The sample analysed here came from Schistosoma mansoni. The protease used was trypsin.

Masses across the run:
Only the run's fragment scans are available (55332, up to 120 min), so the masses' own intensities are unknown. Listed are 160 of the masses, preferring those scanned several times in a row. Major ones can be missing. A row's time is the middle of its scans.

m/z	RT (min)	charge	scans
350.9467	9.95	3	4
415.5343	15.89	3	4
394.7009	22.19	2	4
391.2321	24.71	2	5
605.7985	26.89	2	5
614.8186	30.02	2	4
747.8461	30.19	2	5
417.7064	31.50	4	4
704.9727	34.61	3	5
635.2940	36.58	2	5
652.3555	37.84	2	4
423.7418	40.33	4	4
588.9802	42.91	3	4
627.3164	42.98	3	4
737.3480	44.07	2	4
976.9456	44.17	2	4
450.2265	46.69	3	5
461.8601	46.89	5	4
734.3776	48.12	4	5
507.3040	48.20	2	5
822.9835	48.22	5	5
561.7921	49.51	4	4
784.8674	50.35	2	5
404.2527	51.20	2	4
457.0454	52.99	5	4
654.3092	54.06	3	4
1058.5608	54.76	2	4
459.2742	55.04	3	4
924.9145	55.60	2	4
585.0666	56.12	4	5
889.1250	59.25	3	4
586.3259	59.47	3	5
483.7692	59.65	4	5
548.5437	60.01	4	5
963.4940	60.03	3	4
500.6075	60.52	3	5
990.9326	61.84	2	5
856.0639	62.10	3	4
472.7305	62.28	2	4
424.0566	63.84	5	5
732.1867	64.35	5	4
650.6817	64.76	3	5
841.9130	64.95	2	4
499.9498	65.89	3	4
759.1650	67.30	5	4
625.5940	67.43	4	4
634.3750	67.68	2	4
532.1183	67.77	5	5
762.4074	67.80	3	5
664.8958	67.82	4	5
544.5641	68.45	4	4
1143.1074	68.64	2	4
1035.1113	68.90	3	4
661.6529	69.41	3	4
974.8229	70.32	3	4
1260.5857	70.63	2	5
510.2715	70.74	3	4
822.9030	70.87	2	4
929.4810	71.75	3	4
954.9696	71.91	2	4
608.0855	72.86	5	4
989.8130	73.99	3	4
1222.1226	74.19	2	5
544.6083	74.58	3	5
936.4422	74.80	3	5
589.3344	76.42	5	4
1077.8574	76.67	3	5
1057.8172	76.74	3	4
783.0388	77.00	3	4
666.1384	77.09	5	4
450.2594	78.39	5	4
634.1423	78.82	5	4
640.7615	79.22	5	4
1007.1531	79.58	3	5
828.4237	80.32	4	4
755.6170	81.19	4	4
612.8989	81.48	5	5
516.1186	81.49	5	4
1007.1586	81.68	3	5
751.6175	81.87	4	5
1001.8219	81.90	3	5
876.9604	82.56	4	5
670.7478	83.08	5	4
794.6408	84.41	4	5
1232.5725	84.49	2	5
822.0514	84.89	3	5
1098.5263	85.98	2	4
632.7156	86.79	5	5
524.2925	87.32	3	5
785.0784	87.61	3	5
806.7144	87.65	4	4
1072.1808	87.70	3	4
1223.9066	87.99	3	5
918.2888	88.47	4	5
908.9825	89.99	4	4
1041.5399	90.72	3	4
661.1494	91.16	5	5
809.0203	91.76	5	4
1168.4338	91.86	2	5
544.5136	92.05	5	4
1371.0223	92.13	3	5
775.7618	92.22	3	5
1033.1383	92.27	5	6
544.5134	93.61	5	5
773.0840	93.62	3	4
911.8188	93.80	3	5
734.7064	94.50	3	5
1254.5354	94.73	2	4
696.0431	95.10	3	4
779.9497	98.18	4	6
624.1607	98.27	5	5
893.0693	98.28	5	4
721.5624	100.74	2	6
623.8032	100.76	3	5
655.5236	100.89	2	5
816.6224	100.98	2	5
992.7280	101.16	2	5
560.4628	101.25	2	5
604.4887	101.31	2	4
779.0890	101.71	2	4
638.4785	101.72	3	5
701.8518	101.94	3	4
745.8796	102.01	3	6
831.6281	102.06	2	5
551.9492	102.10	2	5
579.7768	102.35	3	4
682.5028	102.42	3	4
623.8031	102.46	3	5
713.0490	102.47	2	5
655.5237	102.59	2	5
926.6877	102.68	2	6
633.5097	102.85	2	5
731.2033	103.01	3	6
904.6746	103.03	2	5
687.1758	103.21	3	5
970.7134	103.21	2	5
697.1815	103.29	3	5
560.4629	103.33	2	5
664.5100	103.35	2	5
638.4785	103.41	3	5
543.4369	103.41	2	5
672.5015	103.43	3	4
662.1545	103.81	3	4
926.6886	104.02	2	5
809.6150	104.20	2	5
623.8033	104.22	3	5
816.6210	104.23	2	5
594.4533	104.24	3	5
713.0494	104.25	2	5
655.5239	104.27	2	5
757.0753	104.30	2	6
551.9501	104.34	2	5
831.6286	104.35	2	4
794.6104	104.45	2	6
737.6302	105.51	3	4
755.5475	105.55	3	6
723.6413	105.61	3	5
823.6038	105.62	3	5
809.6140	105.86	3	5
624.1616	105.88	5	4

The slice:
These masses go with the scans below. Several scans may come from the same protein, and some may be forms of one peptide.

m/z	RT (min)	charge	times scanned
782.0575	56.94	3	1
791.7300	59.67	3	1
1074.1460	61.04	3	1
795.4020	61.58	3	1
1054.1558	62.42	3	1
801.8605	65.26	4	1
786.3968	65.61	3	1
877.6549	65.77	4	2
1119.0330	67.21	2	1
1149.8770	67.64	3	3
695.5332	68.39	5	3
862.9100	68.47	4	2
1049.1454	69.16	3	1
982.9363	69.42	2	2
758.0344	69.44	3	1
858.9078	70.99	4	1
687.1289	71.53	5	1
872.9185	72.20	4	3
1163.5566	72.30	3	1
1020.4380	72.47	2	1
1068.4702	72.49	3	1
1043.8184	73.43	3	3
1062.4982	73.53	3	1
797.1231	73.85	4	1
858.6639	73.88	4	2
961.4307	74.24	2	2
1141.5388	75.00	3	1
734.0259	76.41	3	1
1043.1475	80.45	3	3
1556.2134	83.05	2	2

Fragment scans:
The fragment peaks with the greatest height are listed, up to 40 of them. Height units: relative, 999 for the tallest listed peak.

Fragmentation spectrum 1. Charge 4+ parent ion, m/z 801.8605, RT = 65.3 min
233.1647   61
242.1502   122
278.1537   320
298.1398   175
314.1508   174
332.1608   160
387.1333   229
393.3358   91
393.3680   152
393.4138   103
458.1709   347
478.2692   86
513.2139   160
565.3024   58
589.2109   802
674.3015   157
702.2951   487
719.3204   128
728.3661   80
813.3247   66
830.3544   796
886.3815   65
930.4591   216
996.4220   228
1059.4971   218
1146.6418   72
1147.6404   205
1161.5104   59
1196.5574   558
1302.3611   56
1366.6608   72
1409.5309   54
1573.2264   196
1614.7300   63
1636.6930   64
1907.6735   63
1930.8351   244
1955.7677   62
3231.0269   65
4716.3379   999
Annotated peaks: y2+ +MK 278.1537; y4+ +SI 478.2692; y5+ +S 565.3024; y6+ +Y 728.3661; y8+ +TT 930.4591; y9+ +E 1059.4971; y10+ +H 1196.5574; y12+ +GI 1366.6608; y17+ 1930.8351; b3+ +C(+57.02)PE 387.1333; b4+ +A 458.1709; b5+ +M 589.2109; b6+ +L 702.2951; b7+ +Q 830.3544; b10+ +PSF 1161.5104; b7-NH3+ 813.3247; b9-H2O+ 996.4220; a6+ 674.3015; LQ internal 242.1502; PEA internal 298.1398; PSF-H2O internal 314.1508; PSF internal 332.1608
Sequence: C(+57.02)PEAMLQPSFLGMEC(+57.02)SGIHETTYSSIMK
Certainty: confident, 99%
Other candidates: none in contention
Protein: a variant or close relative of Actin-2 (P53471)

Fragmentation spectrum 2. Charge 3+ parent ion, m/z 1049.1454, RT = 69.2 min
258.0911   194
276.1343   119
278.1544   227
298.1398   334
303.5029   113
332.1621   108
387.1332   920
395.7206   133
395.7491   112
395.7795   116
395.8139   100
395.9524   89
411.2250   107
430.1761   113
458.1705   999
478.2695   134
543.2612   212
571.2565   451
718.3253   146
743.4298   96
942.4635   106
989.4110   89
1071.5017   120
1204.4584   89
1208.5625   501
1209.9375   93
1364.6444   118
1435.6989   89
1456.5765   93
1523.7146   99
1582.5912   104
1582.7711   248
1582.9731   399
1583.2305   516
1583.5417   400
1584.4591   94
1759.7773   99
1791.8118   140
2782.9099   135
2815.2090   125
Annotated peaks: y2+ +MK 278.1544; y4+ +SI 478.2695; y8+ 942.4635; y9+ +E 1071.5017; y10+ +H 1208.5625; y12+ +GV 1364.6444; y13+ +A 1435.6989; b2+ +C(+57.02)P 258.0911; b3+ +E 387.1332; b4+ +A 458.1705; b5+ +L 571.2565; b6+ +F 718.3253; a4+ 430.1761; a5+ 543.2612; FQ internal 276.1343; PEA internal 298.1398; PSF internal 332.1621; PEAL internal 411.2250
Sequence: C(+57.02)PEALFQPSFLGM(+15.99)ESAGVHETTFN(+0.98)SIMK
Certainty: likely, 70%
Other candidates: C(+57.02)PEALFQP(+15.99)SFLGMESAGVHETTFN(+0.98)SIMK, unlikely, 15%
Protein: Actin-2 (P53471)

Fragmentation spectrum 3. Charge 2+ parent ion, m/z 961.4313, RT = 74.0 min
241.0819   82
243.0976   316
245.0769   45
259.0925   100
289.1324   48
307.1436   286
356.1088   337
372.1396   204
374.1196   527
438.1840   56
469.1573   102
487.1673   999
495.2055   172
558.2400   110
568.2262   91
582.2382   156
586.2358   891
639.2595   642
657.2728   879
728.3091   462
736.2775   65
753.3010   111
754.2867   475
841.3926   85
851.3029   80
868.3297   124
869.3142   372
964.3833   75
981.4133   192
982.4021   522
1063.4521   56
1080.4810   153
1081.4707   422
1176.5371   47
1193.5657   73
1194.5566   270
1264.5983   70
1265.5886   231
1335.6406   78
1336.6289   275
Annotated peaks: y2+ +C(+57.02)K 307.1436; y3+ +M 438.1840; y4+ +G 495.2055; y5+ +S 582.2382; y6+ +G 639.2595; y7+ +N 753.3010; y8+ +D 868.3297; y2-H2O+ 289.1324; y7-NH3+ 736.2775; y8-NH3+ 851.3029
Sequence: ADEEVQALVVDNGSGMC(+57.02)K
Certainty: probable, 85%
Other candidates: none in contention
Protein: Actin-2 (P53471)

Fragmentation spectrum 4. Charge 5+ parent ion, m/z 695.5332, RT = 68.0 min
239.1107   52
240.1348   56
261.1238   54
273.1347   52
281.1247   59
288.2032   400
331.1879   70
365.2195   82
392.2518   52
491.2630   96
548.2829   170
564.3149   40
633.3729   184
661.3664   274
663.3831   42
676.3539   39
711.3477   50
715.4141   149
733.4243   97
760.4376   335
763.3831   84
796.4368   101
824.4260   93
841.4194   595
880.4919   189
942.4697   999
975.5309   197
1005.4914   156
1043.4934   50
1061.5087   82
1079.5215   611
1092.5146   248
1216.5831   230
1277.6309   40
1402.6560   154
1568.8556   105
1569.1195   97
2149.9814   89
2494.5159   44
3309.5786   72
Annotated peaks: y2+ +LR 288.2032; y6+ 841.4194; y7+ +T 942.4697; y8+ +H 1079.5215; y9+ +H 1216.5831; y10+ +W 1402.6560; y16+ 2149.9814; b2+ +YP 261.1238; b6+ 711.3477; b7+ +I 824.4260; y8-H2O+ 1061.5087; a7+ 796.4368; E(+14.02)H internal 281.1247; PIE(+14.02)H internal 491.2630; PIE(+14.02)HG internal 548.2829; PIE(+14.02)HGI internal 661.3664
Sequence: YPIE(+14.02)HGIVTNWDDM(+15.99)EKIWHHTFYNELR
Certainty: unlikely, 35%
Other candidates: none in contention
Protein: Actin-2 (P53471), if the peptide is right

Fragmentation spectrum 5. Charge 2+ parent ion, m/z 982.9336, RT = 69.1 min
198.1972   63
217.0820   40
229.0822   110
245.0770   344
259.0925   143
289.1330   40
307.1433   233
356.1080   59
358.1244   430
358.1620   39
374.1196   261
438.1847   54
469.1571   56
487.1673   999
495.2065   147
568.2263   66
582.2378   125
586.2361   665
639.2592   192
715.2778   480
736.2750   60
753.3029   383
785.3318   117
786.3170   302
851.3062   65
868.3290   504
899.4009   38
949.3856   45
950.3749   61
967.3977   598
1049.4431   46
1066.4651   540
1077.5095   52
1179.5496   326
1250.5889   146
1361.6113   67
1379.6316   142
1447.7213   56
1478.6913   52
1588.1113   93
Relative to scan 3, this peptide measures about 43.00 Da heavier. Recurring here: scan 3's y2+, y3+, y4+, y5+, y6+, y7+ and y8+.
Annotated peaks: y2+ +C(+57.02)K 307.1433; y3+ +M 438.1847; y4+ +G 495.2065; y5+ +S 582.2378; y6+ +G 639.2592; y7+ +N 753.3029; y8+ +D 868.3290; y9+ +V 967.3977; y10+ +V 1066.4651; y11+ +L 1179.5496; y12+ +A 1250.5889; y2-H2O+ 289.1330; y7-NH3+ 736.2750; y8-NH3+ 851.3062; y9-H2O+ 949.3856; y9-NH3+ 950.3749; y10-NH3+ 1049.4431; y13-NH3+ 1361.6113; DE-CO internal 217.0820; DE internal 245.0770; EE internal 259.0925; DEE-H2O internal 356.1080; EEV internal 358.1620; DEE internal 374.1196
Sequence: (+43.01)-ADEEVQALVVDNGSGMC(+57.02)K
Certainty: likely, 80%
Other candidates: none in contention
Protein: Actin-2 (P53471), if the peptide is right

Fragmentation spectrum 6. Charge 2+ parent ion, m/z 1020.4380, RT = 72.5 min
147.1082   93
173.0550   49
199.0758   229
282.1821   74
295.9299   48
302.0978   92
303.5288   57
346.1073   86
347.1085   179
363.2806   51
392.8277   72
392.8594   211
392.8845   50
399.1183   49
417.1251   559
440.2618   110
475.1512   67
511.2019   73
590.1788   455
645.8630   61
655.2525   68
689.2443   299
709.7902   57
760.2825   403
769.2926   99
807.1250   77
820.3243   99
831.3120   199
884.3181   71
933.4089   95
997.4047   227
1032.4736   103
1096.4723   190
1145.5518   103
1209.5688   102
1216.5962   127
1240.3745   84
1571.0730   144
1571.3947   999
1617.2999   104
Annotated peaks: y4+ 511.2019; y6+ +GS 655.2525; y7+ +N 769.2926; y8+ +D 884.3181; y9+ +I 997.4047; y10+ +V 1096.4723; y11+ +L 1209.5688; b3+ +(+42.01)-MGD 346.1073; b4+ +E 475.1512; b5+ +D 590.1788; b6+ +V 689.2443; b7+ +A 760.2825; b8+ +A 831.3120; y8-CH4SO+ 820.3243; y9-CH4SO+ 933.4089; y10-CH4SO+ 1032.4736; y12-CH4SO+ 1216.5962; GDE internal 302.0978; GDED internal 417.1251
Sequence: (+42.01)-MGDEDVAALVIDNGSGM(+15.99)C(+57.02)K
Certainty: confident, 99%
Other candidates: none in contention
Protein: a variant or close relative of Actin-2 (P53471)

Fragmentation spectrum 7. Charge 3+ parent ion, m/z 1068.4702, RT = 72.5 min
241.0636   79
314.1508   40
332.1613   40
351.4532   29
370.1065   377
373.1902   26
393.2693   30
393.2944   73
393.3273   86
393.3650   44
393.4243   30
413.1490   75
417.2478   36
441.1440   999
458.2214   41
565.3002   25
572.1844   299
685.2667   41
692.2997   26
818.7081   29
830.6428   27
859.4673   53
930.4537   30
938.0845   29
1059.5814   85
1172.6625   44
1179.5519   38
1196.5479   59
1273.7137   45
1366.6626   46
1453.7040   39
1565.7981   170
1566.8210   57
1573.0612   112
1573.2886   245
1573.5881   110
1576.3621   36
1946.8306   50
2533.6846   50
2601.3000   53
Annotated peaks: y5+ 565.3002; y8+ +TTY 930.4537; y10+ +HE 1196.5479; y12+ +GI 1366.6626; y13+ +S 1453.7040; y17+ 1946.8306; b2+ +C(+39.99)P 241.0636; b3+ +E 370.1065; b4+ +A 441.1440; b5+ +M 572.1844; b6+ +L 685.2667; a4+ 413.1490; PSF-H2O internal 314.1508; PSF internal 332.1613; MLQ internal 373.1902
Sequence: C(+39.99)PEAMLQPSFLGM(+15.99)EC(+57.02)SGIHETTYSSIMK
Certainty: unlikely, 35%
Other candidates: none in contention
Protein: a variant or close relative of Actin-2 (P53471), if the peptide is right

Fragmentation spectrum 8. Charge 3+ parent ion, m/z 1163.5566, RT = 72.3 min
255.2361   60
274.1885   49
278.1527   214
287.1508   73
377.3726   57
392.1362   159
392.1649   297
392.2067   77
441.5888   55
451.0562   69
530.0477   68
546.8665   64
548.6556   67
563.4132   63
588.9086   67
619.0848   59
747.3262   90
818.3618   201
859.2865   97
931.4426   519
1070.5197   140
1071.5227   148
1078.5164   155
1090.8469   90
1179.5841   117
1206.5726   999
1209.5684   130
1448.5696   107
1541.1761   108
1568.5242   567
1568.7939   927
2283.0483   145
Annotated peaks: y2+ +MK 278.1527; y9+ 1070.5197; b5+ 747.3262; b6+ +A 818.3618; b7+ +L 931.4426; b8+ +F 1078.5164; b9+ +Q 1206.5726; y9+ isotope 1071.5227
Sequence: (+57.02)-FRC(+57.02)PEALFQPSFLGMESAGVHETTFNSIMK
Certainty: unlikely, 35%
Other candidates: none in contention
Protein: Actin-2 (P53471), if the peptide is right

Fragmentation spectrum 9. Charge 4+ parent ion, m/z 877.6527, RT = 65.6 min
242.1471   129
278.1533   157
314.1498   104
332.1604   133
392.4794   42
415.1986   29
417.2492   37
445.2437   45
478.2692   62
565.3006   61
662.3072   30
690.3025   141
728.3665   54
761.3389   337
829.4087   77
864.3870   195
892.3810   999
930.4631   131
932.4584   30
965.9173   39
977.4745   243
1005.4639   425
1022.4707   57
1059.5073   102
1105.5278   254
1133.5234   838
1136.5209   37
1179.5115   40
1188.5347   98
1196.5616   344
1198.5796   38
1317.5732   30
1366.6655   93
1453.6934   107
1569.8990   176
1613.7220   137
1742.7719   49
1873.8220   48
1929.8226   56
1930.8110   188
Relative to scan 1, this peptide measures about 303.17 Da heavier. Shared peaks include scan 1's y2+, y4+, y5+, y6+, y8+, y9+, y10+ and y12+. Shifted by that mass: scan 1's b3+ to 690.3025 (b5+ here), b4+ to 761.3389 (b6+ here), b5+ to 892.3810 (b7+ here), b6+ to 1005.4639 (b8+ here), b7+ to 1133.5234 (b9+ here).
Annotated peaks: y2+ +MK 278.1533; y4+ +SI 478.2692; y5+ +S 565.3006; y6+ +Y 728.3665; y7+ +T 829.4087; y8+ +T 930.4631; y9+ +E 1059.5073; y10+ +H 1196.5616; y12+ +GI 1366.6655; y13+ +S 1453.6934; y14+ +C(+57.02) 1613.7220; y15+ +E 1742.7719; y16+ +M 1873.8220; y17++ +G 965.9173; y18++ +L 1022.4707; b5+ 690.3025; b6+ +A 761.3389; b7+ +M 892.3810; b8+ +L 1005.4639; b9+ +Q 1133.5234; a5+ 662.3072; a7+ 864.3870; a8+ 977.4745; a9+ 1105.5278; PSF-H2O internal 314.1498; PSF internal 332.1604; PSFL internal 445.2437
Sequence: FRC(+57.02)PEAMLQPSFLGMEC(+57.02)SGIHETTYSSIMK
Certainty: confident, 99%
Other candidates: none in contention
Protein: a variant or close relative of Actin-2 (P53471)

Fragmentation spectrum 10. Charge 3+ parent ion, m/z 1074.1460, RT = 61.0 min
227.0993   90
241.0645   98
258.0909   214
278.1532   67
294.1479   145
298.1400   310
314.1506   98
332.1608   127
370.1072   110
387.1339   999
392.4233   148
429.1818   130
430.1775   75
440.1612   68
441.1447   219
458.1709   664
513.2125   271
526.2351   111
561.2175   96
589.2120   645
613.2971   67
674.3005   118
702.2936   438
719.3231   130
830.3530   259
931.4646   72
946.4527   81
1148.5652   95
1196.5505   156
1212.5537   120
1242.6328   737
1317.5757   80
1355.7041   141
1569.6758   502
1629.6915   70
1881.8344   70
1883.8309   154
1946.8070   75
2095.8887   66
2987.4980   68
Against scan 1, the neutral mass is about 16.00 Da heavier. Recurring here: scan 1's b3+, b4+, b5+, b6+ and b7+. Shifted by that mass: that scan's y8+ to 946.4527, y10+ to 1212.5537.
Annotated peaks: y2+ +M(+15.99)K 294.1479; y8+ 946.4527; y10+ +HE 1212.5537; b2+ +C(+57.02)P 258.0909; b3+ +E 387.1339; b4+ +A 458.1709; b5+ +M 589.2120; b6+ +L 702.2936; b7+ +Q 830.3530; b4-H2O+ 440.1612; a4+ 430.1775; a5+ 561.2175; a6+ 674.3005; PEA internal 298.1400; PSF-H2O internal 314.1506; PSF internal 332.1608; PEAM internal 429.1818
Sequence: C(+57.02)PEAMLQPSFLGMEC(+57.02)SGIHETTYSSIM(+15.99)K
Certainty: probable, 90%
Other candidates: none in contention
Protein: a variant or close relative of Actin-2 (P53471)

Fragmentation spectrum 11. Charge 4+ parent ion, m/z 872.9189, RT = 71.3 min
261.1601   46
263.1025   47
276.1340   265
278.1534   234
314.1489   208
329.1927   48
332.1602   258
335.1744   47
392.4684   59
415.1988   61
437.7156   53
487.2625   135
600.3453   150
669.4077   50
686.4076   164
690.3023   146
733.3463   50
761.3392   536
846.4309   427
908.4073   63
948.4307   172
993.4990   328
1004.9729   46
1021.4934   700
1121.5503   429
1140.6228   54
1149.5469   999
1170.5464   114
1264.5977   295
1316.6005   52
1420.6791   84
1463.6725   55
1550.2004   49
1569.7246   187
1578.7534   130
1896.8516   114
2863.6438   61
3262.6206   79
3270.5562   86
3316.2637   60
Annotated peaks: y2+ +MK 278.1534; y10+ 1264.5977; y12+ +GV 1420.6791; y14+ +SA 1578.7534; y17++ +GME 948.4307; y18++ +L 1004.9729; y21++ +PSF 1170.5464; b5+ 690.3023; b6+ +A 761.3392; b7++ +L 437.7156; b8+ +F 1021.4934; b9+ +Q 1149.5469; b11-NH3+ 1316.6005; b12-NH3+ 1463.6725; a6+ 733.3463; a8+ 993.4990; a9+ 1121.5503; LF internal 261.1601; FQ internal 276.1340; PSF-H2O internal 314.1489; PSF internal 332.1602
Sequence: FRC(+57.02)PEALFQPSFLGMESAGVH(+57.02)ETTFNSIMK
Certainty: unlikely, 30%
Other candidates: none in contention
Protein: Actin-2 (P53471), if the peptide is right

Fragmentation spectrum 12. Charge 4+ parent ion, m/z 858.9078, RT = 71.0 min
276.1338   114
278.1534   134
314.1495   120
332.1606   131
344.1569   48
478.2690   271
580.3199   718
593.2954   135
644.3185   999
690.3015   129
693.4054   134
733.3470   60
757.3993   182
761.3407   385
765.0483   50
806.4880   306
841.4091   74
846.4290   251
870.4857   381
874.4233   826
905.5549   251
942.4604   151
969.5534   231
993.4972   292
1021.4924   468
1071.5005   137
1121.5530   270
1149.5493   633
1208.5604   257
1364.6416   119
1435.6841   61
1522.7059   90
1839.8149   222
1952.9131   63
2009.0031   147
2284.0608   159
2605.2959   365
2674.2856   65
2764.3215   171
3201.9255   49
Annotated peaks: y2+ +MK 278.1534; y4+ +SI 478.2690; y5+ +N(+0.98) 593.2954; y7+ +TF 841.4091; y8+ +T 942.4604; y9+ +E 1071.5005; y10+ +H 1208.5604; y12+ +GV 1364.6416; y13+ +A 1435.6841; y14+ +S 1522.7059; y17+ +GME 1839.8149; y18+ +L 1952.9131; y21+ +PSF 2284.0608; b5+ 690.3015; b6+ +A 761.3407; b7+ +L 874.4233; b8+ +F 1021.4924; b9+ +Q 1149.5493; a6+ 733.3470; a7+ 846.4290; a8+ 993.4972; a9+ 1121.5530; FQ internal 276.1338; PSF-H2O internal 314.1495; PSF internal 332.1606
Sequence: FRC(+57.02)PEALFQPSFLGMESAGVHETTFN(+0.98)SIMK
Certainty: confident, 99%
Other candidates: none in contention
Protein: Actin-2 (P53471)

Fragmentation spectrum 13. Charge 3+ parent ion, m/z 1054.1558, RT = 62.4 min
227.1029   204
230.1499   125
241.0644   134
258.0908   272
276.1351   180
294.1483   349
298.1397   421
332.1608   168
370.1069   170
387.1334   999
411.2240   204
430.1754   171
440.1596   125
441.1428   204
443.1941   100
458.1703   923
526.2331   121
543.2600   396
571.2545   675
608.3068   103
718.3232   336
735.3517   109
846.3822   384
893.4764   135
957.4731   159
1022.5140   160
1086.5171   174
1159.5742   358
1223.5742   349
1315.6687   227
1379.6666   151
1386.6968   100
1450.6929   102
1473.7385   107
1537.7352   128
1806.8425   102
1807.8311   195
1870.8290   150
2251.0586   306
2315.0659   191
Annotated peaks: y2+ +M(+15.99)K 294.1483; y5+ +NSI 608.3068; y8+ +TTF 957.4731; y9+ +E 1086.5171; y10+ +H 1223.5742; y12+ +GV 1379.6666; y13+ +A 1450.6929; y14+ +S 1537.7352; y17+ +GM(+15.99)E 1870.8290; y21+ 2315.0659; b2+ +C(+57.02)P 258.0908; b3+ +E 387.1334; b4+ +A 458.1703; b5+ +L 571.2545; b6+ +F 718.3232; b7+ +Q 846.3822; y2-CH4SO+ 230.1499; y2-H2O+ 276.1351; y8-CH4SO+ 893.4764; y9-CH4SO+ 1022.5140; y10-CH4SO+ 1159.5742; y12-CH4SO+ 1315.6687; y13-CH4SO+ 1386.6968; y14-CH4SO+ 1473.7385; y17-CH4SO+ 1806.8425; y21-CH4SO+ 2251.0586; b4-H2O+ 440.1596; a4+ 430.1754; a5+ 543.2600; PE internal 227.1029; PEA internal 298.1397; PSF internal 332.1608; PEAL internal 411.2240; y17-CH4SO+ isotope 1807.8311
Sequence: C(+57.02)PEALFQPSFLGM(+15.99)ESAGVHETTFNSIM(+15.99)K
Certainty: confident, 99%
Other candidates: none in contention
Protein: Actin-2 (P53471)

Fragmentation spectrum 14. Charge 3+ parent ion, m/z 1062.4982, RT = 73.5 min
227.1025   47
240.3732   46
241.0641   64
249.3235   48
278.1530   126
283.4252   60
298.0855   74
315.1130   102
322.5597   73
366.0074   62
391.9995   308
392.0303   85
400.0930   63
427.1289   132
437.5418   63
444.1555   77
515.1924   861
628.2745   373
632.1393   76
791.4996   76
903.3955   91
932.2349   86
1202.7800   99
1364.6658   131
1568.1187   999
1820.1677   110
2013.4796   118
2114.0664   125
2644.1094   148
Annotated peaks: y2+ +MK 278.1530; b2+ +(+57.02)-C(+57.02)P 315.1130; b3+ +E 444.1555; b4+ +A 515.1924; b5+ +L 628.2745; b7+ +FQ 903.3955
Sequence: (+57.02)-C(+57.02)PEALFQPSFLGMESAGVHETTFNSIMK
Certainty: possible, 40%
Other candidates: none in contention
Protein: Actin-2 (P53471), if the peptide is right

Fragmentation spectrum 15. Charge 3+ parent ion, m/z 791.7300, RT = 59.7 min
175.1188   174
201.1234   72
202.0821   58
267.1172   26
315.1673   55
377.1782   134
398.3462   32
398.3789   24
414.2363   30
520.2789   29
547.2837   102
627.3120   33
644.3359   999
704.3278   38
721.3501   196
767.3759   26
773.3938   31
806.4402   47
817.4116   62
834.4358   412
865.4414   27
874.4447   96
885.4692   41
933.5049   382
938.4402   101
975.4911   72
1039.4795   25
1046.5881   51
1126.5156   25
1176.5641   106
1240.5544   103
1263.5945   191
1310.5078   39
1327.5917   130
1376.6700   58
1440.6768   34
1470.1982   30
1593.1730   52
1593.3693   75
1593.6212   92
Annotated peaks: y1+ +R 175.1188; y3+ +SD 377.1782; y5+ +GI 547.2837; y6+ +P 644.3359; y8+ +M(+15.99)F 938.4402; y9+ +T 1039.4795; y10+ +S 1126.5156; y12+ +GG 1240.5544; y13+ +S 1327.5917; y14+ +L 1440.6768; b4+ 520.2789; b6+ +SN 721.3501; b7+ +I 834.4358; b8+ +V 933.5049; b9+ +L 1046.5881; y6-NH3+ 627.3120; y7-H2O+ 773.3938; y8-CH4SO+ 874.4447; y9-CH4SO+ 975.4911; y12-CH4SO+ 1176.5641; y13-CH4SO+ 1263.5945; b6-NH3+ 704.3278; b7-NH3+ 817.4116; a7+ 806.4402; LS internal 201.1234; SN internal 202.0821; SNI internal 315.1673; SNIV internal 414.2363
Sequence: KDLYSNIVLSGGSTM(+15.99)FPGISDR
Certainty: confident, 99%
Other candidates: none in contention
Protein: a variant or close relative of Actin-2 (P53471)

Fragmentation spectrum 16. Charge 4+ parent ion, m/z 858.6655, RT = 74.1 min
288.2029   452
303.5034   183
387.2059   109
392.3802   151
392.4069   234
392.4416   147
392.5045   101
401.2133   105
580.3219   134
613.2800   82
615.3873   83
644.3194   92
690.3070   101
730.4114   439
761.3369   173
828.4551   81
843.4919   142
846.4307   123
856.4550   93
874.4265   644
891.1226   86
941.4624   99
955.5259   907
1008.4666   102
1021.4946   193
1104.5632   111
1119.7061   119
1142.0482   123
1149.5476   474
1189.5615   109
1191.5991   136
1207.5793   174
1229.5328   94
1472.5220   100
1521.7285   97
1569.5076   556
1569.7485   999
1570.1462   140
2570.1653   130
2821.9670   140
Against scan 12, this peptide measures about 0.97 Da lighter. Shared peaks include that scan's b5+, b6+, b7+, b8+ and b9+. Moved by the same mass: scan 12's y10+ to 1207.5793, y14+ to 1521.7285.
Annotated peaks: y8+ 941.4624; y10+ +HE 1207.5793; y14+ 1521.7285; y21++ 1142.0482; b5+ 690.3070; b6+ +A 761.3369; b7+ +L 874.4265; b8+ +F 1021.4946; b9+ +Q 1149.5476; y10-H2O+ 1189.5615; a7+ 846.4307
Sequence: FRC(+57.02)PEALFQPSFLGMESAGVHETTFNSIMK
Certainty: probable, 90%
Other candidates: none in contention
Protein: Actin-2 (P53471)

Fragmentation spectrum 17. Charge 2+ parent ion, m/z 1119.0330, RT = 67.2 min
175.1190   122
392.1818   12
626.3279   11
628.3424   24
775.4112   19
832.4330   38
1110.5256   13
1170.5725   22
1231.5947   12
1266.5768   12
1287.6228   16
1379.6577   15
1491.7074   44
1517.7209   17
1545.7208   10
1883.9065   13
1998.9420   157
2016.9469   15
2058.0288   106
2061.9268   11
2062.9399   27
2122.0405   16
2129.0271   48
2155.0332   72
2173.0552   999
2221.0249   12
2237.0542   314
Annotated peaks: none
Sequence: unknown

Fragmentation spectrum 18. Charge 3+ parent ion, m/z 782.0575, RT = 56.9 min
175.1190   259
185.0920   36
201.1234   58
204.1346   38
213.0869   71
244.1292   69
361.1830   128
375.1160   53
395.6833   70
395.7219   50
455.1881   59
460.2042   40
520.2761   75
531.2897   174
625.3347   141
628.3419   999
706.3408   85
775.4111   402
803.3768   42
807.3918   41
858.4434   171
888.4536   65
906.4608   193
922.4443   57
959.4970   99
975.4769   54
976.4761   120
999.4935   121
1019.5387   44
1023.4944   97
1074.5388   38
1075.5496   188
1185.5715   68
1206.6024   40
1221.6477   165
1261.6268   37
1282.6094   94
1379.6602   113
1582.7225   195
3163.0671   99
Annotated peaks: y1+ +R 175.1190; y3+ +AD 361.1830; y5+ +GI 531.2897; y6+ +P 628.3419; y7+ +F 775.4111; y8+ +M(+15.99) 922.4443; y9+ +T 1023.4944; b2+ +KD 244.1292; b4+ +LY 520.2761; b6+ +AN(+0.98) 706.3408; b7+ +T 807.3918; b8+ +V 906.4608; b9+ +L 1019.5387; y8-CH4SO+ 858.4434; y9-CH4SO+ 959.4970; b7-NH3++ 395.6833; b8-H2O+ 888.4536; TV internal 201.1234
Sequence: KDLYAN(+0.98)TVLSGGTTM(+15.99)FPGIADR
Certainty: confident, 98%
Other candidates: none in contention
Protein: Actin-2 (P53471)

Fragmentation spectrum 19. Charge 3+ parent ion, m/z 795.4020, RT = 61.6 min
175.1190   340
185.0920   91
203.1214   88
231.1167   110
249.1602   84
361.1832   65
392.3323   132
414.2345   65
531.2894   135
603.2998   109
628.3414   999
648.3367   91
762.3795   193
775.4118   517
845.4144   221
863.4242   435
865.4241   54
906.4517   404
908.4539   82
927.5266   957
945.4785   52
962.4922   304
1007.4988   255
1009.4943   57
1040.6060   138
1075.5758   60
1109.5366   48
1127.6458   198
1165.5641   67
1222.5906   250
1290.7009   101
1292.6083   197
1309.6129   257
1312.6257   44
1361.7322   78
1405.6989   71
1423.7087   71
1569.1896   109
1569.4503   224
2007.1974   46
Relative to scan 18, this peptide measures about 40.03 Da heavier. Recurring here: scan 18's y1+, y3+, y5+, y6+ and y7+.
Annotated peaks: y1+ +R 175.1190; y3+ +AD 361.1832; y5+ +GI 531.2894; y6+ +P 628.3414; y7+ +F 775.4118; y8+ +M 906.4517; y9+ +T 1007.4988; y11+ +GT 1165.5641; y12+ +G 1222.5906; y13+ +S 1309.6129; b3+ +(+57.02)-KDL 414.2345; b5+ +YA 648.3367; b6+ +N 762.3795; b7+ +T 863.4242; b8+ +V 962.4922; b9+ +L 1075.5758; b7-H2O+ 845.4144
Sequence: (+57.02)-KDLYANTVLSGGTTMFPGIADR
Certainty: likely, 70%
Other candidates: none in contention
Protein: Actin-2 (P53471), if the peptide is right

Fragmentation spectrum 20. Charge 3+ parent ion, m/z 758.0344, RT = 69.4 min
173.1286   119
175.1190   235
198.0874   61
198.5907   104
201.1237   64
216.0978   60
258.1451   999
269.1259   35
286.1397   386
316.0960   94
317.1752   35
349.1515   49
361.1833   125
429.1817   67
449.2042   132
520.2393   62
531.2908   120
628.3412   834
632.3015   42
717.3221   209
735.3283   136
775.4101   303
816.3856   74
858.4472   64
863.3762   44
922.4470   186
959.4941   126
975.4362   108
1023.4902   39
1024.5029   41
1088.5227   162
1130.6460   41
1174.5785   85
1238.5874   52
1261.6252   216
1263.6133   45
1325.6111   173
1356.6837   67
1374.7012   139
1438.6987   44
Relative to scan 18, this peptide measures about 72.07 Da lighter. The peaks in common include that scan's y1+, y3+, y5+, y6+, y7+, y8+ and y9+. Shifted by that mass: scan 18's b7+ to 735.3283 (b6+ here).
Annotated peaks: y1+ +R 175.1190; y3+ +AD 361.1833; y5+ +GI 531.2908; y6+ +P 628.3412; y7+ +F 775.4101; y8+ +M(+15.99) 922.4470; y9+ +T 1023.4902; y12+ +GGT 1238.5874; y13+ +S 1325.6111; y14+ +L 1438.6987; b2+ +(+57.02)-DL 286.1397; b3+ +Y 449.2042; b4+ +A 520.2393; b6+ +NT 735.3283; y8-CH4SO+ 858.4472; y9-CH4SO+ 959.4941; y12-CH4SO+ 1174.5785; y13-CH4SO+ 1261.6252; y14-CH4SO+ 1374.7012; b6-H2O+ 717.3221; b7-H2O+ 816.3856; a2+ 258.1451; TV-CO internal 173.1286; NT-H2O internal 198.0874; TV internal 201.1237; NT internal 216.0978; YAN internal 349.1515
Sequence: (+57.02)-DLYANTVLSGGTTM(+15.99)FPGIADR
Certainty: likely, 70%
Other candidates: none in contention
Protein: Actin-2 (P53471), if the peptide is right

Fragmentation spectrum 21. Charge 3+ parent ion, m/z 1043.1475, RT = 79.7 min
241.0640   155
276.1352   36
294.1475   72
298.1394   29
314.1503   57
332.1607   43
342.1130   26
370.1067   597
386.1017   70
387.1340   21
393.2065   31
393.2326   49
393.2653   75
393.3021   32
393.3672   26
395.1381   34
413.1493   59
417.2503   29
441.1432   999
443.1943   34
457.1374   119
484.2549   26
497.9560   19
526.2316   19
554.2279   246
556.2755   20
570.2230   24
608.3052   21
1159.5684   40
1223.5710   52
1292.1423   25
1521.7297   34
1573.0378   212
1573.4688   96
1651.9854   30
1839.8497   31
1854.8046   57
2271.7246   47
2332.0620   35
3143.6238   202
Annotated peaks: y2+ +M(+15.99)K 294.1475; y5+ +NSI 608.3052; y10+ 1223.5710; b2+ +C(+39.99)P 241.0640; b3+ +E 370.1067; b4+ +A 441.1432; b5+ +L 554.2279; y2-H2O+ 276.1352; y10-CH4SO+ 1159.5684; a3+ 342.1130; a4+ 413.1493; a5+ 526.2316; PEA internal 298.1394; PSF-H2O internal 314.1503; PSF internal 332.1607
Sequence: C(+39.99)PEALFQPSFLGMESAGVHETTFNSIM(+15.99)K
Certainty: possible, 40%
Other candidates: none in contention
Protein: Actin-2 (P53471), if the peptide is right

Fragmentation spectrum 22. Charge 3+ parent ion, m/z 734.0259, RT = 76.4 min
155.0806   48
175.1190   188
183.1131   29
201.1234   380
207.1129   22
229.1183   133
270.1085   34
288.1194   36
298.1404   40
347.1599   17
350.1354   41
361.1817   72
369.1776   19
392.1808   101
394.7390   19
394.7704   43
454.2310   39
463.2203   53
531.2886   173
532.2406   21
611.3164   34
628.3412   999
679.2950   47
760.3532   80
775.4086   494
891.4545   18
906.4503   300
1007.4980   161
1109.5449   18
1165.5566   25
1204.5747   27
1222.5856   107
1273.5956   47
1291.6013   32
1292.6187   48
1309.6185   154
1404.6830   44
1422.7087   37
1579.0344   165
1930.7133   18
Relative to scan 18, this peptide measures about 144.09 Da lighter. Shared peaks include scan 18's y1+, y3+, y5+, y6+ and y7+.
Annotated peaks: y1+ +R 175.1190; y3+ +AD 361.1817; y5+ +GI 531.2886; y6+ +P 628.3412; y7+ +F 775.4086; y8+ +M 906.4503; y9+ +T 1007.4980; y11+ +GT 1165.5566; y12+ +G 1222.5856; y13+ +S 1309.6185; y14+ +L 1422.7087; b2+ +DL 229.1183; b3+ +Y 392.1808; b4+ +A 463.2203; b6+ +N(+0.98)T 679.2950; b8+ +VL 891.4545; y6-NH3+ 611.3164; y12-H2O+ 1204.5747; y13-H2O+ 1291.6013; y14-H2O+ 1404.6830; b7-H2O+ 760.3532; a2+ 201.1234; PG internal 155.0806; AN(+0.98)T-H2O internal 270.1085; AN(+0.98)T internal 288.1194; YAN(+0.98) internal 350.1354; PGIAD internal 454.2310
Sequence: DLYAN(+0.98)TVLSGGTTMFPGIADR
Certainty: probable, 95%
Other candidates: none in contention
Protein: Actin-2 (P53471)

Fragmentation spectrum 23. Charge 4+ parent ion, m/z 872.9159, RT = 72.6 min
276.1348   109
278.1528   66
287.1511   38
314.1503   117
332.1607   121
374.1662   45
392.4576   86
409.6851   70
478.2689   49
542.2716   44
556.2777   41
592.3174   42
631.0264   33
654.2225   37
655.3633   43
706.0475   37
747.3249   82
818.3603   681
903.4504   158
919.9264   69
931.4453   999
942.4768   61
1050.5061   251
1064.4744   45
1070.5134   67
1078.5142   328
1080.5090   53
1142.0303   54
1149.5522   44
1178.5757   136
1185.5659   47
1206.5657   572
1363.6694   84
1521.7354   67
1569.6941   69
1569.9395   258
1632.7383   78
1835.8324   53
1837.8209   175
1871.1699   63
Annotated peaks: y2+ +MK 278.1528; y4+ +SI 478.2689; y5+ +N 592.3174; y9+ 1070.5134; y12+ +GVH 1363.6694; y14+ +SA 1521.7354; y21++ 1142.0303; b5+ 747.3249; b5++ 374.1662; b6+ +A 818.3603; b6++ 409.6851; b7+ +L 931.4453; b8+ +F 1078.5142; b9+ +Q 1206.5657; a7+ 903.4504; a9+ 1178.5757; FQ internal 276.1348; PSF-H2O internal 314.1503; PSF internal 332.1607
Sequence: (+57.02)-FRC(+57.02)PEALFQPSFLGMESAGVHETTFNSIMK
Certainty: possible, 40%
Other candidates: none in contention
Protein: Actin-2 (P53471), if the peptide is right

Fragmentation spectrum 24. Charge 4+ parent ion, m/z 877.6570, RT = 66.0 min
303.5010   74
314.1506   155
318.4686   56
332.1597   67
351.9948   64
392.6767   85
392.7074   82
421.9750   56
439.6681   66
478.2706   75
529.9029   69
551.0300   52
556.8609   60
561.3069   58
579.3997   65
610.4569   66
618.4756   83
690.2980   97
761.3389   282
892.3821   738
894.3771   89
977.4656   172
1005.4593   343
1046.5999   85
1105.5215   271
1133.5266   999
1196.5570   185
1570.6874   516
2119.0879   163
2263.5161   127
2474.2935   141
Same precursor as scan 9 and at about the same time. Recurring here: that scan's b5+, b6+, b7+, b8+, b9+, y4+ and y10+.
Annotated peaks: y4+ 478.2706; y10+ 1196.5570; b5+ 690.2980; b6+ +A 761.3389; b7+ +M 892.3821; b8+ +L 1005.4593; b9+ +Q 1133.5266; a8+ 977.4656; a9+ 1105.5215; PSF-H2O internal 314.1506; PSF internal 332.1597
Sequence: FRC(+57.02)PEAMLQPSFLGMEC(+57.02)SGIHETTYSSIMK
Certainty: possible, 60%
Other candidates: none in contention
Protein: a variant or close relative of Actin-2 (P53471), if the peptide is right

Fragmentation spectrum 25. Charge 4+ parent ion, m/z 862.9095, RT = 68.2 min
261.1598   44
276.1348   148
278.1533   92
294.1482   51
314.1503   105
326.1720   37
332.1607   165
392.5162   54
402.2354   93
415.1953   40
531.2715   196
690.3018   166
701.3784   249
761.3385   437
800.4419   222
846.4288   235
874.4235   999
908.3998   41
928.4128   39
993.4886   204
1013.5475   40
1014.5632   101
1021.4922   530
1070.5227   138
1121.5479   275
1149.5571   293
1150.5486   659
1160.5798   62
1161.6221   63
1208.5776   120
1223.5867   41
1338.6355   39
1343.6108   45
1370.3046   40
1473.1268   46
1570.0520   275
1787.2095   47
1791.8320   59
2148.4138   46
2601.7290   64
Annotated peaks: y2+ +MK 278.1533; y17++ 928.4128; b5+ 690.3018; b6+ +A 761.3385; b7+ +L 874.4235; b8+ +F 1021.4922; b9+ +Q 1149.5571; y17-CH4SO+ 1791.8320; a7+ 846.4288; LF internal 261.1598; FQ internal 276.1348; PSF-H2O internal 314.1503; PSF internal 332.1607
Sequence: FRC(+57.02)PEALFQPSFLGM(+15.99)ESAGVHETTFN(+0.98)SIMK
Certainty: possible, 40%
Other candidates: none in contention
Protein: Actin-2 (P53471), if the peptide is right

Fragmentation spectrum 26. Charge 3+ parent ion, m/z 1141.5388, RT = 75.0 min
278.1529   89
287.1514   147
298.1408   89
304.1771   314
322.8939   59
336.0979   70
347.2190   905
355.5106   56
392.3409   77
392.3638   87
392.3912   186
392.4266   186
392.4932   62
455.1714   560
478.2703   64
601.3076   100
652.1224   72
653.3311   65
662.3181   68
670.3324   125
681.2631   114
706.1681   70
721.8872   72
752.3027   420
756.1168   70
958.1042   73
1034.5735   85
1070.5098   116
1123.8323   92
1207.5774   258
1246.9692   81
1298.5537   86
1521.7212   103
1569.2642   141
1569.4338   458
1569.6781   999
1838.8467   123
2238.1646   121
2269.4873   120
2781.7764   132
Annotated peaks: y2+ +MK 278.1529; y4+ +SI 478.2703; y9+ 1070.5098; y10+ +H 1207.5774; y14+ 1521.7212; y17+ +GME 1838.8467; b2+ +FR 304.1771; b3+ +C(+47.98) 455.1714; b5+ +PE 681.2631; b6+ +A 752.3027; b2-NH3+ 287.1514; PEA internal 298.1408
Sequence: FRC(+47.98)PEALFQPSFLGMESAGVHETTFNSIMK
Certainty: possible, 40%
Other candidates: none in contention
Protein: Actin-2 (P53471), if the peptide is right

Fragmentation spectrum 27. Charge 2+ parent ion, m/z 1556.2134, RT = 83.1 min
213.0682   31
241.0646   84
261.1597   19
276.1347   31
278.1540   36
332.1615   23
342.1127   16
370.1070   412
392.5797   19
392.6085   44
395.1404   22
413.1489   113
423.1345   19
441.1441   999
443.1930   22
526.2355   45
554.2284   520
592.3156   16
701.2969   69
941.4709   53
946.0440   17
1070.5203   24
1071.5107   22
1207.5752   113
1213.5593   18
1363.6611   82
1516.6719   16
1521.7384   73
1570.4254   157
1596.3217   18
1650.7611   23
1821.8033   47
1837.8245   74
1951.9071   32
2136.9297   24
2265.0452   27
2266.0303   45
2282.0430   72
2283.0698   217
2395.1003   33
Relative to scan 16, the neutral mass is about 320.22 Da lighter. Recurring here: scan 16's y8+, y10+ and y14+.
Annotated peaks: y2+ +MK 278.1540; y5+ +NSI 592.3156; y8+ +TTF 941.4709; y9+ +E 1070.5203; y10+ +H 1207.5752; y12+ +GV 1363.6611; y14+ +SA 1521.7384; y15+ +E 1650.7611; y18+ +LGM 1951.9071; y21+ +PSF 2283.0698; b2+ +C(+39.99)P 241.0646; b3+ +E 370.1070; b4+ +A 441.1441; b5+ +L 554.2284; b6+ +F 701.2969; y17-NH3+ 1821.8033; y21-H2O+ 2265.0452; y21-NH3+ 2266.0303; b4-H2O+ 423.1345; a2+ 213.0682; a3+ 342.1127; a4+ 413.1489; a5+ 526.2355; LF internal 261.1597; FQ internal 276.1347; PSF internal 332.1615
Sequence: C(+39.99)PEALFQPSFLGMESAGVHETTFNSIMK
Certainty: likely, 75%
Other candidates: none in contention
Protein: Actin-2 (P53471), if the peptide is right

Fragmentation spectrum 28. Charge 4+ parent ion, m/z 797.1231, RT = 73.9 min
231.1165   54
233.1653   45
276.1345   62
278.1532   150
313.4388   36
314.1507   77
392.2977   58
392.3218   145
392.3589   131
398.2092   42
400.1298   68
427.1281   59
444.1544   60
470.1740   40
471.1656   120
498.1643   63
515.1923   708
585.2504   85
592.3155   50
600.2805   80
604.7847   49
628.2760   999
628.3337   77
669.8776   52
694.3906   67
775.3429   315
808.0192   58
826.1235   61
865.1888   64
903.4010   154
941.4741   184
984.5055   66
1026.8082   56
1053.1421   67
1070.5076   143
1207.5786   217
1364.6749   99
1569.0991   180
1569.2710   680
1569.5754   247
Annotated peaks: y2+ +MK 278.1532; y5+ +NSI 592.3155; y8+ +TTF 941.4741; y9+ +E 1070.5076; y10+ +H 1207.5786; b3+ +(+57.02)-C(+57.02)PE 444.1544; b4+ +A 515.1923; b5+ +L 628.2760; b6+ +F 775.3429; b7+ +Q 903.4010; a5+ 600.2805; FQ internal 276.1345
Sequence: (+57.02)-C(+57.02)PEALFQPSFLGMESAGVHETTFNSIMK
Certainty: possible, 40%
Other candidates: none in contention
Protein: Actin-2 (P53471), if the peptide is right

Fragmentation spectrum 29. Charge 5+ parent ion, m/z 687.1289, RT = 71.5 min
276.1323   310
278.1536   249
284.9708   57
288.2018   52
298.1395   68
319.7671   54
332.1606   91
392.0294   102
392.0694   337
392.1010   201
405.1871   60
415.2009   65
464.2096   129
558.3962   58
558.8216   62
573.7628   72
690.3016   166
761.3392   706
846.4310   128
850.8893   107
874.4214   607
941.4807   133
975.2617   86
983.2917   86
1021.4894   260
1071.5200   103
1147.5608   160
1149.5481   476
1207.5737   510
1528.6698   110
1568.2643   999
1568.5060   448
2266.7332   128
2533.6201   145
The same neutral mass as scan 16, at another charge, but 3 min earlier. Recurring here: scan 16's b5+, b6+, b7+, b8+, b9+, y8+ and y10+.
Annotated peaks: y2+ +MK 278.1536; y8+ 941.4807; y10+ +HE 1207.5737; b3+ +FRC(+57.02) 464.2096; b5+ +PE 690.3016; b6+ +A 761.3392; b7+ +L 874.4214; b8+ +F 1021.4894; b9+ +Q 1149.5481; a7+ 846.4310; FQ internal 276.1323; PEA internal 298.1395; PSF internal 332.1606
Sequence: FRC(+57.02)PEALFQPSFLGMESAGVHETTFNSIMK
Certainty: probable, 90%
Other candidates: none in contention
Protein: Actin-2 (P53471)

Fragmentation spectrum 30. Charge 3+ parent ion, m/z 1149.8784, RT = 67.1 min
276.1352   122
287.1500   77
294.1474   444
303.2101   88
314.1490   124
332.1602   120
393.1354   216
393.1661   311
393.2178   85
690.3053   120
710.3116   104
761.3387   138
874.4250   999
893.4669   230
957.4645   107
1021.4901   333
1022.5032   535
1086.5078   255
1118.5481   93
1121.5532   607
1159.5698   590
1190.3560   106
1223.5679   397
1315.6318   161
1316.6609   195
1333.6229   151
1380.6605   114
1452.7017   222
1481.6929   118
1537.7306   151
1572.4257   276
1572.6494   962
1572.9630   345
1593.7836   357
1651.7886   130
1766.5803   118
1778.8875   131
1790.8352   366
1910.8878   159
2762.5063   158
Against scan 16, the neutral mass is about 15.98 Da heavier. Recurring here: scan 16's b5+, b6+, b7+ and b8+. Moved by the same mass: scan 16's y8+ to 957.4645, y10+ to 1223.5679, y14+ to 1537.7306.
Annotated peaks: y2+ +M(+15.99)K 294.1474; y8+ 957.4645; y9+ +E 1086.5078; y10+ +H 1223.5679; y14+ 1537.7306; b5+ 690.3053; b6+ +A 761.3387; b7+ +L 874.4250; b8+ +F 1021.4901; b11+ +QPS 1333.6229; b13+ +FL 1593.7836; b16+ +GME 1910.8878; y2-H2O+ 276.1352; y8-CH4SO+ 893.4669; y10-CH4SO+ 1159.5698; y17-CH4SO+ 1790.8352; b2-NH3+ 287.1500; b11-H2O+ 1315.6318; PSF-H2O internal 314.1490; PSF internal 332.1602
Sequence: FRC(+57.02)PEALFQPSFLGMESAGVHETTFNSIM(+15.99)K
Certainty: probable, 90%
Other candidates: none in contention
Protein: Actin-2 (P53471)

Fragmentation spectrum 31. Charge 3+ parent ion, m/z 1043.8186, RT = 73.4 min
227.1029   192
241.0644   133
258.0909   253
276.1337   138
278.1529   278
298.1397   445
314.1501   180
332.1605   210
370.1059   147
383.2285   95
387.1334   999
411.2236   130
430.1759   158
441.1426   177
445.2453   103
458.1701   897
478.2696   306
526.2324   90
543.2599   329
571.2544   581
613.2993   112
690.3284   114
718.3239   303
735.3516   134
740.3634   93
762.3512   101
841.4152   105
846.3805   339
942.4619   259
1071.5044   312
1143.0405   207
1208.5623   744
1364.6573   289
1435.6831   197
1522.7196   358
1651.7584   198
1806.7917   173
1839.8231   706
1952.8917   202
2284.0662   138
Compared with scan 12, this peptide measures about 303.17 Da lighter. Shared peaks include scan 12's y9+, y10+, y12+, y13+, y14+, y17+, y18+ and y21+. Moved by the same mass: that scan's b5+ to 387.1334 (b3+ here), b6+ to 458.1701 (b4+ here), b7+ to 571.2544 (b5+ here), b8+ to 718.3239 (b6+ here), b9+ to 846.3805 (b7+ here).
Annotated peaks: y2+ +MK 278.1529; y4+ +SI 478.2696; y6+ +FN(+0.98) 740.3634; y7+ +T 841.4152; y8+ +T 942.4619; y9+ +E 1071.5044; y10+ +H 1208.5623; y12+ +GV 1364.6573; y13+ +A 1435.6831; y14+ +S 1522.7196; y15+ +E 1651.7584; y17+ +GM 1839.8231; y18+ +L 1952.8917; y21+ +PSF 2284.0662; b2+ +C(+57.02)P 258.0909; b3+ +E 387.1334; b4+ +A 458.1701; b5+ +L 571.2544; b6+ +F 718.3239; b7+ +Q 846.3805; a4+ 430.1759; a5+ 543.2599; a6+ 690.3284; PE internal 227.1029; FQ internal 276.1337; PEA internal 298.1397; PSF-H2O internal 314.1501; PSF internal 332.1605; PEAL internal 411.2236; PSFL internal 445.2453
Sequence: C(+57.02)PEALFQPSFLGMESAGVHETTFN(+0.98)SIMK
Certainty: confident, 98%
Other candidates: none in contention
Protein: Actin-2 (P53471)

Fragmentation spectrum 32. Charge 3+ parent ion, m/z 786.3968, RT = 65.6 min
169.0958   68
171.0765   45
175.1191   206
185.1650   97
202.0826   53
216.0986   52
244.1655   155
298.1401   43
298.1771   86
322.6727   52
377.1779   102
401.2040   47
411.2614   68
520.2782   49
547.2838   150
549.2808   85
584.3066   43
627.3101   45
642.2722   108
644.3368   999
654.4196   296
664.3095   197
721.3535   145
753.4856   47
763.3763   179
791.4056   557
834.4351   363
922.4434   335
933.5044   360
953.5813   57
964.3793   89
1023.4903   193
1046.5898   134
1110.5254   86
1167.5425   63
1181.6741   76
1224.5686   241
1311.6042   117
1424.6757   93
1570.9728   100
Against scan 15, the neutral mass is about 16.00 Da lighter. Shared peaks include that scan's b6+, b7+, b8+, b9+, y1+, y3+, y5+ and y6+. Moved by the same mass: that scan's y8+ to 922.4434, y9+ to 1023.4903, y10+ to 1110.5254, y12+ to 1224.5686, y13+ to 1311.6042.
Annotated peaks: y1+ +R 175.1191; y3+ +SD 377.1779; y5+ +GI 547.2838; y6+ +P 644.3368; y6++ 322.6727; y7+ +F 791.4056; y8+ +M 922.4434; y9+ +T 1023.4903; y10+ +S 1110.5254; y11+ +G 1167.5425; y12+ +G 1224.5686; y13+ +S 1311.6042; y14+ +L 1424.6757; b4+ 520.2782; b6+ +SN 721.3535; b7+ +I 834.4351; b8+ +V 933.5044; b9+ +L 1046.5898; y6-NH3+ 627.3101; SN internal 202.0826
Sequence: KDLYSNIVLSGGSTMFPGISDR
Certainty: confident, 99%
Other candidates: none in contention
Protein: a variant or close relative of Actin-2 (P53471)

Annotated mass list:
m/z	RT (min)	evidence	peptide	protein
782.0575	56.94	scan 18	KDLYAN(+0.98)TVLSGGTTM(+15.99)FPGIADR	Actin-2 (P53471)
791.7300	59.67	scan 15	KDLYSNIVLSGGSTM(+15.99)FPGISDR	a variant or close relative of Actin-2 (P53471)
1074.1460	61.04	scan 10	C(+57.02)PEAMLQPSFLGMEC(+57.02)SGIHETTYSSIM(+15.99)K	a variant or close relative of Actin-2 (P53471)
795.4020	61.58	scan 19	(+57.02)-KDLYANTVLSGGTTMFPGIADR (uncertain)	Actin-2 (P53471), if the peptide is right
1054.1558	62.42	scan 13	C(+57.02)PEALFQPSFLGM(+15.99)ESAGVHETTFNSIM(+15.99)K	Actin-2 (P53471)
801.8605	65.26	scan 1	C(+57.02)PEAMLQPSFLGMEC(+57.02)SGIHETTYSSIMK	a variant or close relative of Actin-2 (P53471)
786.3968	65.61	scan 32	KDLYSNIVLSGGSTMFPGISDR	a variant or close relative of Actin-2 (P53471)
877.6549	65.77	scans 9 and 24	FRC(+57.02)PEAMLQPSFLGMEC(+57.02)SGIHETTYSSIMK	a variant or close relative of Actin-2 (P53471)
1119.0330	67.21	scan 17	no label	-
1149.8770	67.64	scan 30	FRC(+57.02)PEALFQPSFLGMESAGVHETTFNSIM(+15.99)K	Actin-2 (P53471)
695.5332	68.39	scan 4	YPIE(+14.02)HGIVTNWDDM(+15.99)EKIWHHTFYNELR (only a guess)	Actin-2 (P53471), if the peptide is right
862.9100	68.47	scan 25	FRC(+57.02)PEALFQPSFLGM(+15.99)ESAGVHETTFN(+0.98)SIMK (only a guess)	Actin-2 (P53471), if the peptide is right
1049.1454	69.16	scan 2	C(+57.02)PEALFQPSFLGM(+15.99)ESAGVHETTFN(+0.98)SIMK (site uncertain)	Actin-2 (P53471)
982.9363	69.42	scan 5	(+43.01)-ADEEVQALVVDNGSGMC(+57.02)K (uncertain)	Actin-2 (P53471), if the peptide is right
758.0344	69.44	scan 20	(+57.02)-DLYANTVLSGGTTM(+15.99)FPGIADR (uncertain)	Actin-2 (P53471), if the peptide is right
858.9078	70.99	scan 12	FRC(+57.02)PEALFQPSFLGMESAGVHETTFN(+0.98)SIMK	Actin-2 (P53471)
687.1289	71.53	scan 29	FRC(+57.02)PEALFQPSFLGMESAGVHETTFNSIMK	Actin-2 (P53471)
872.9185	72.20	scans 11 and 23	(+57.02)-FRC(+57.02)PEALFQPSFLGMESAGVHETTFNSIMK (only a guess)	Actin-2 (P53471), if the peptide is right
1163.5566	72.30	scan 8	(+57.02)-FRC(+57.02)PEALFQPSFLGMESAGVHETTFNSIMK (only a guess)	Actin-2 (P53471), if the peptide is right
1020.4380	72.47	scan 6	(+42.01)-MGDEDVAALVIDNGSGM(+15.99)C(+57.02)K	a variant or close relative of Actin-2 (P53471)
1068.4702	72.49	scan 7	C(+39.99)PEAMLQPSFLGM(+15.99)EC(+57.02)SGIHETTYSSIMK (only a guess)	a variant or close relative of Actin-2 (P53471), if the peptide is right
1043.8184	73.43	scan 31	C(+57.02)PEALFQPSFLGMESAGVHETTFN(+0.98)SIMK	Actin-2 (P53471)
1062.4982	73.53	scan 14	(+57.02)-C(+57.02)PEALFQPSFLGMESAGVHETTFNSIMK (only a guess)	Actin-2 (P53471), if the peptide is right
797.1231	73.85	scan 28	(+57.02)-C(+57.02)PEALFQPSFLGMESAGVHETTFNSIMK (only a guess)	Actin-2 (P53471), if the peptide is right
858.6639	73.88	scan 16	FRC(+57.02)PEALFQPSFLGMESAGVHETTFNSIMK	Actin-2 (P53471)
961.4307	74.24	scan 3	ADEEVQALVVDNGSGMC(+57.02)K	Actin-2 (P53471)
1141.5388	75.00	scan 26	FRC(+47.98)PEALFQPSFLGMESAGVHETTFNSIMK (only a guess)	Actin-2 (P53471), if the peptide is right
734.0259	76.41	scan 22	DLYAN(+0.98)TVLSGGTTMFPGIADR	Actin-2 (P53471)
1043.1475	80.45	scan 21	C(+39.99)PEALFQPSFLGMESAGVHETTFNSIM(+15.99)K (only a guess)	Actin-2 (P53471), if the peptide is right
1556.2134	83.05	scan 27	C(+39.99)PEALFQPSFLGMESAGVHETTFNSIMK (uncertain)	Actin-2 (P53471), if the peptide is right

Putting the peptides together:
- Scans 1, 2, 3, 6, 9, 10, 12, 13, 15, 16, 18, 22, 29, 30, 31 and 32: 9 peptides of Actin-2 (P53471) or of its close relatives. Scans 4, 5, 7, 8, 11, 14, 19, 20, 21, 23, 24, 25, 26, 27 and 28 may belong here too.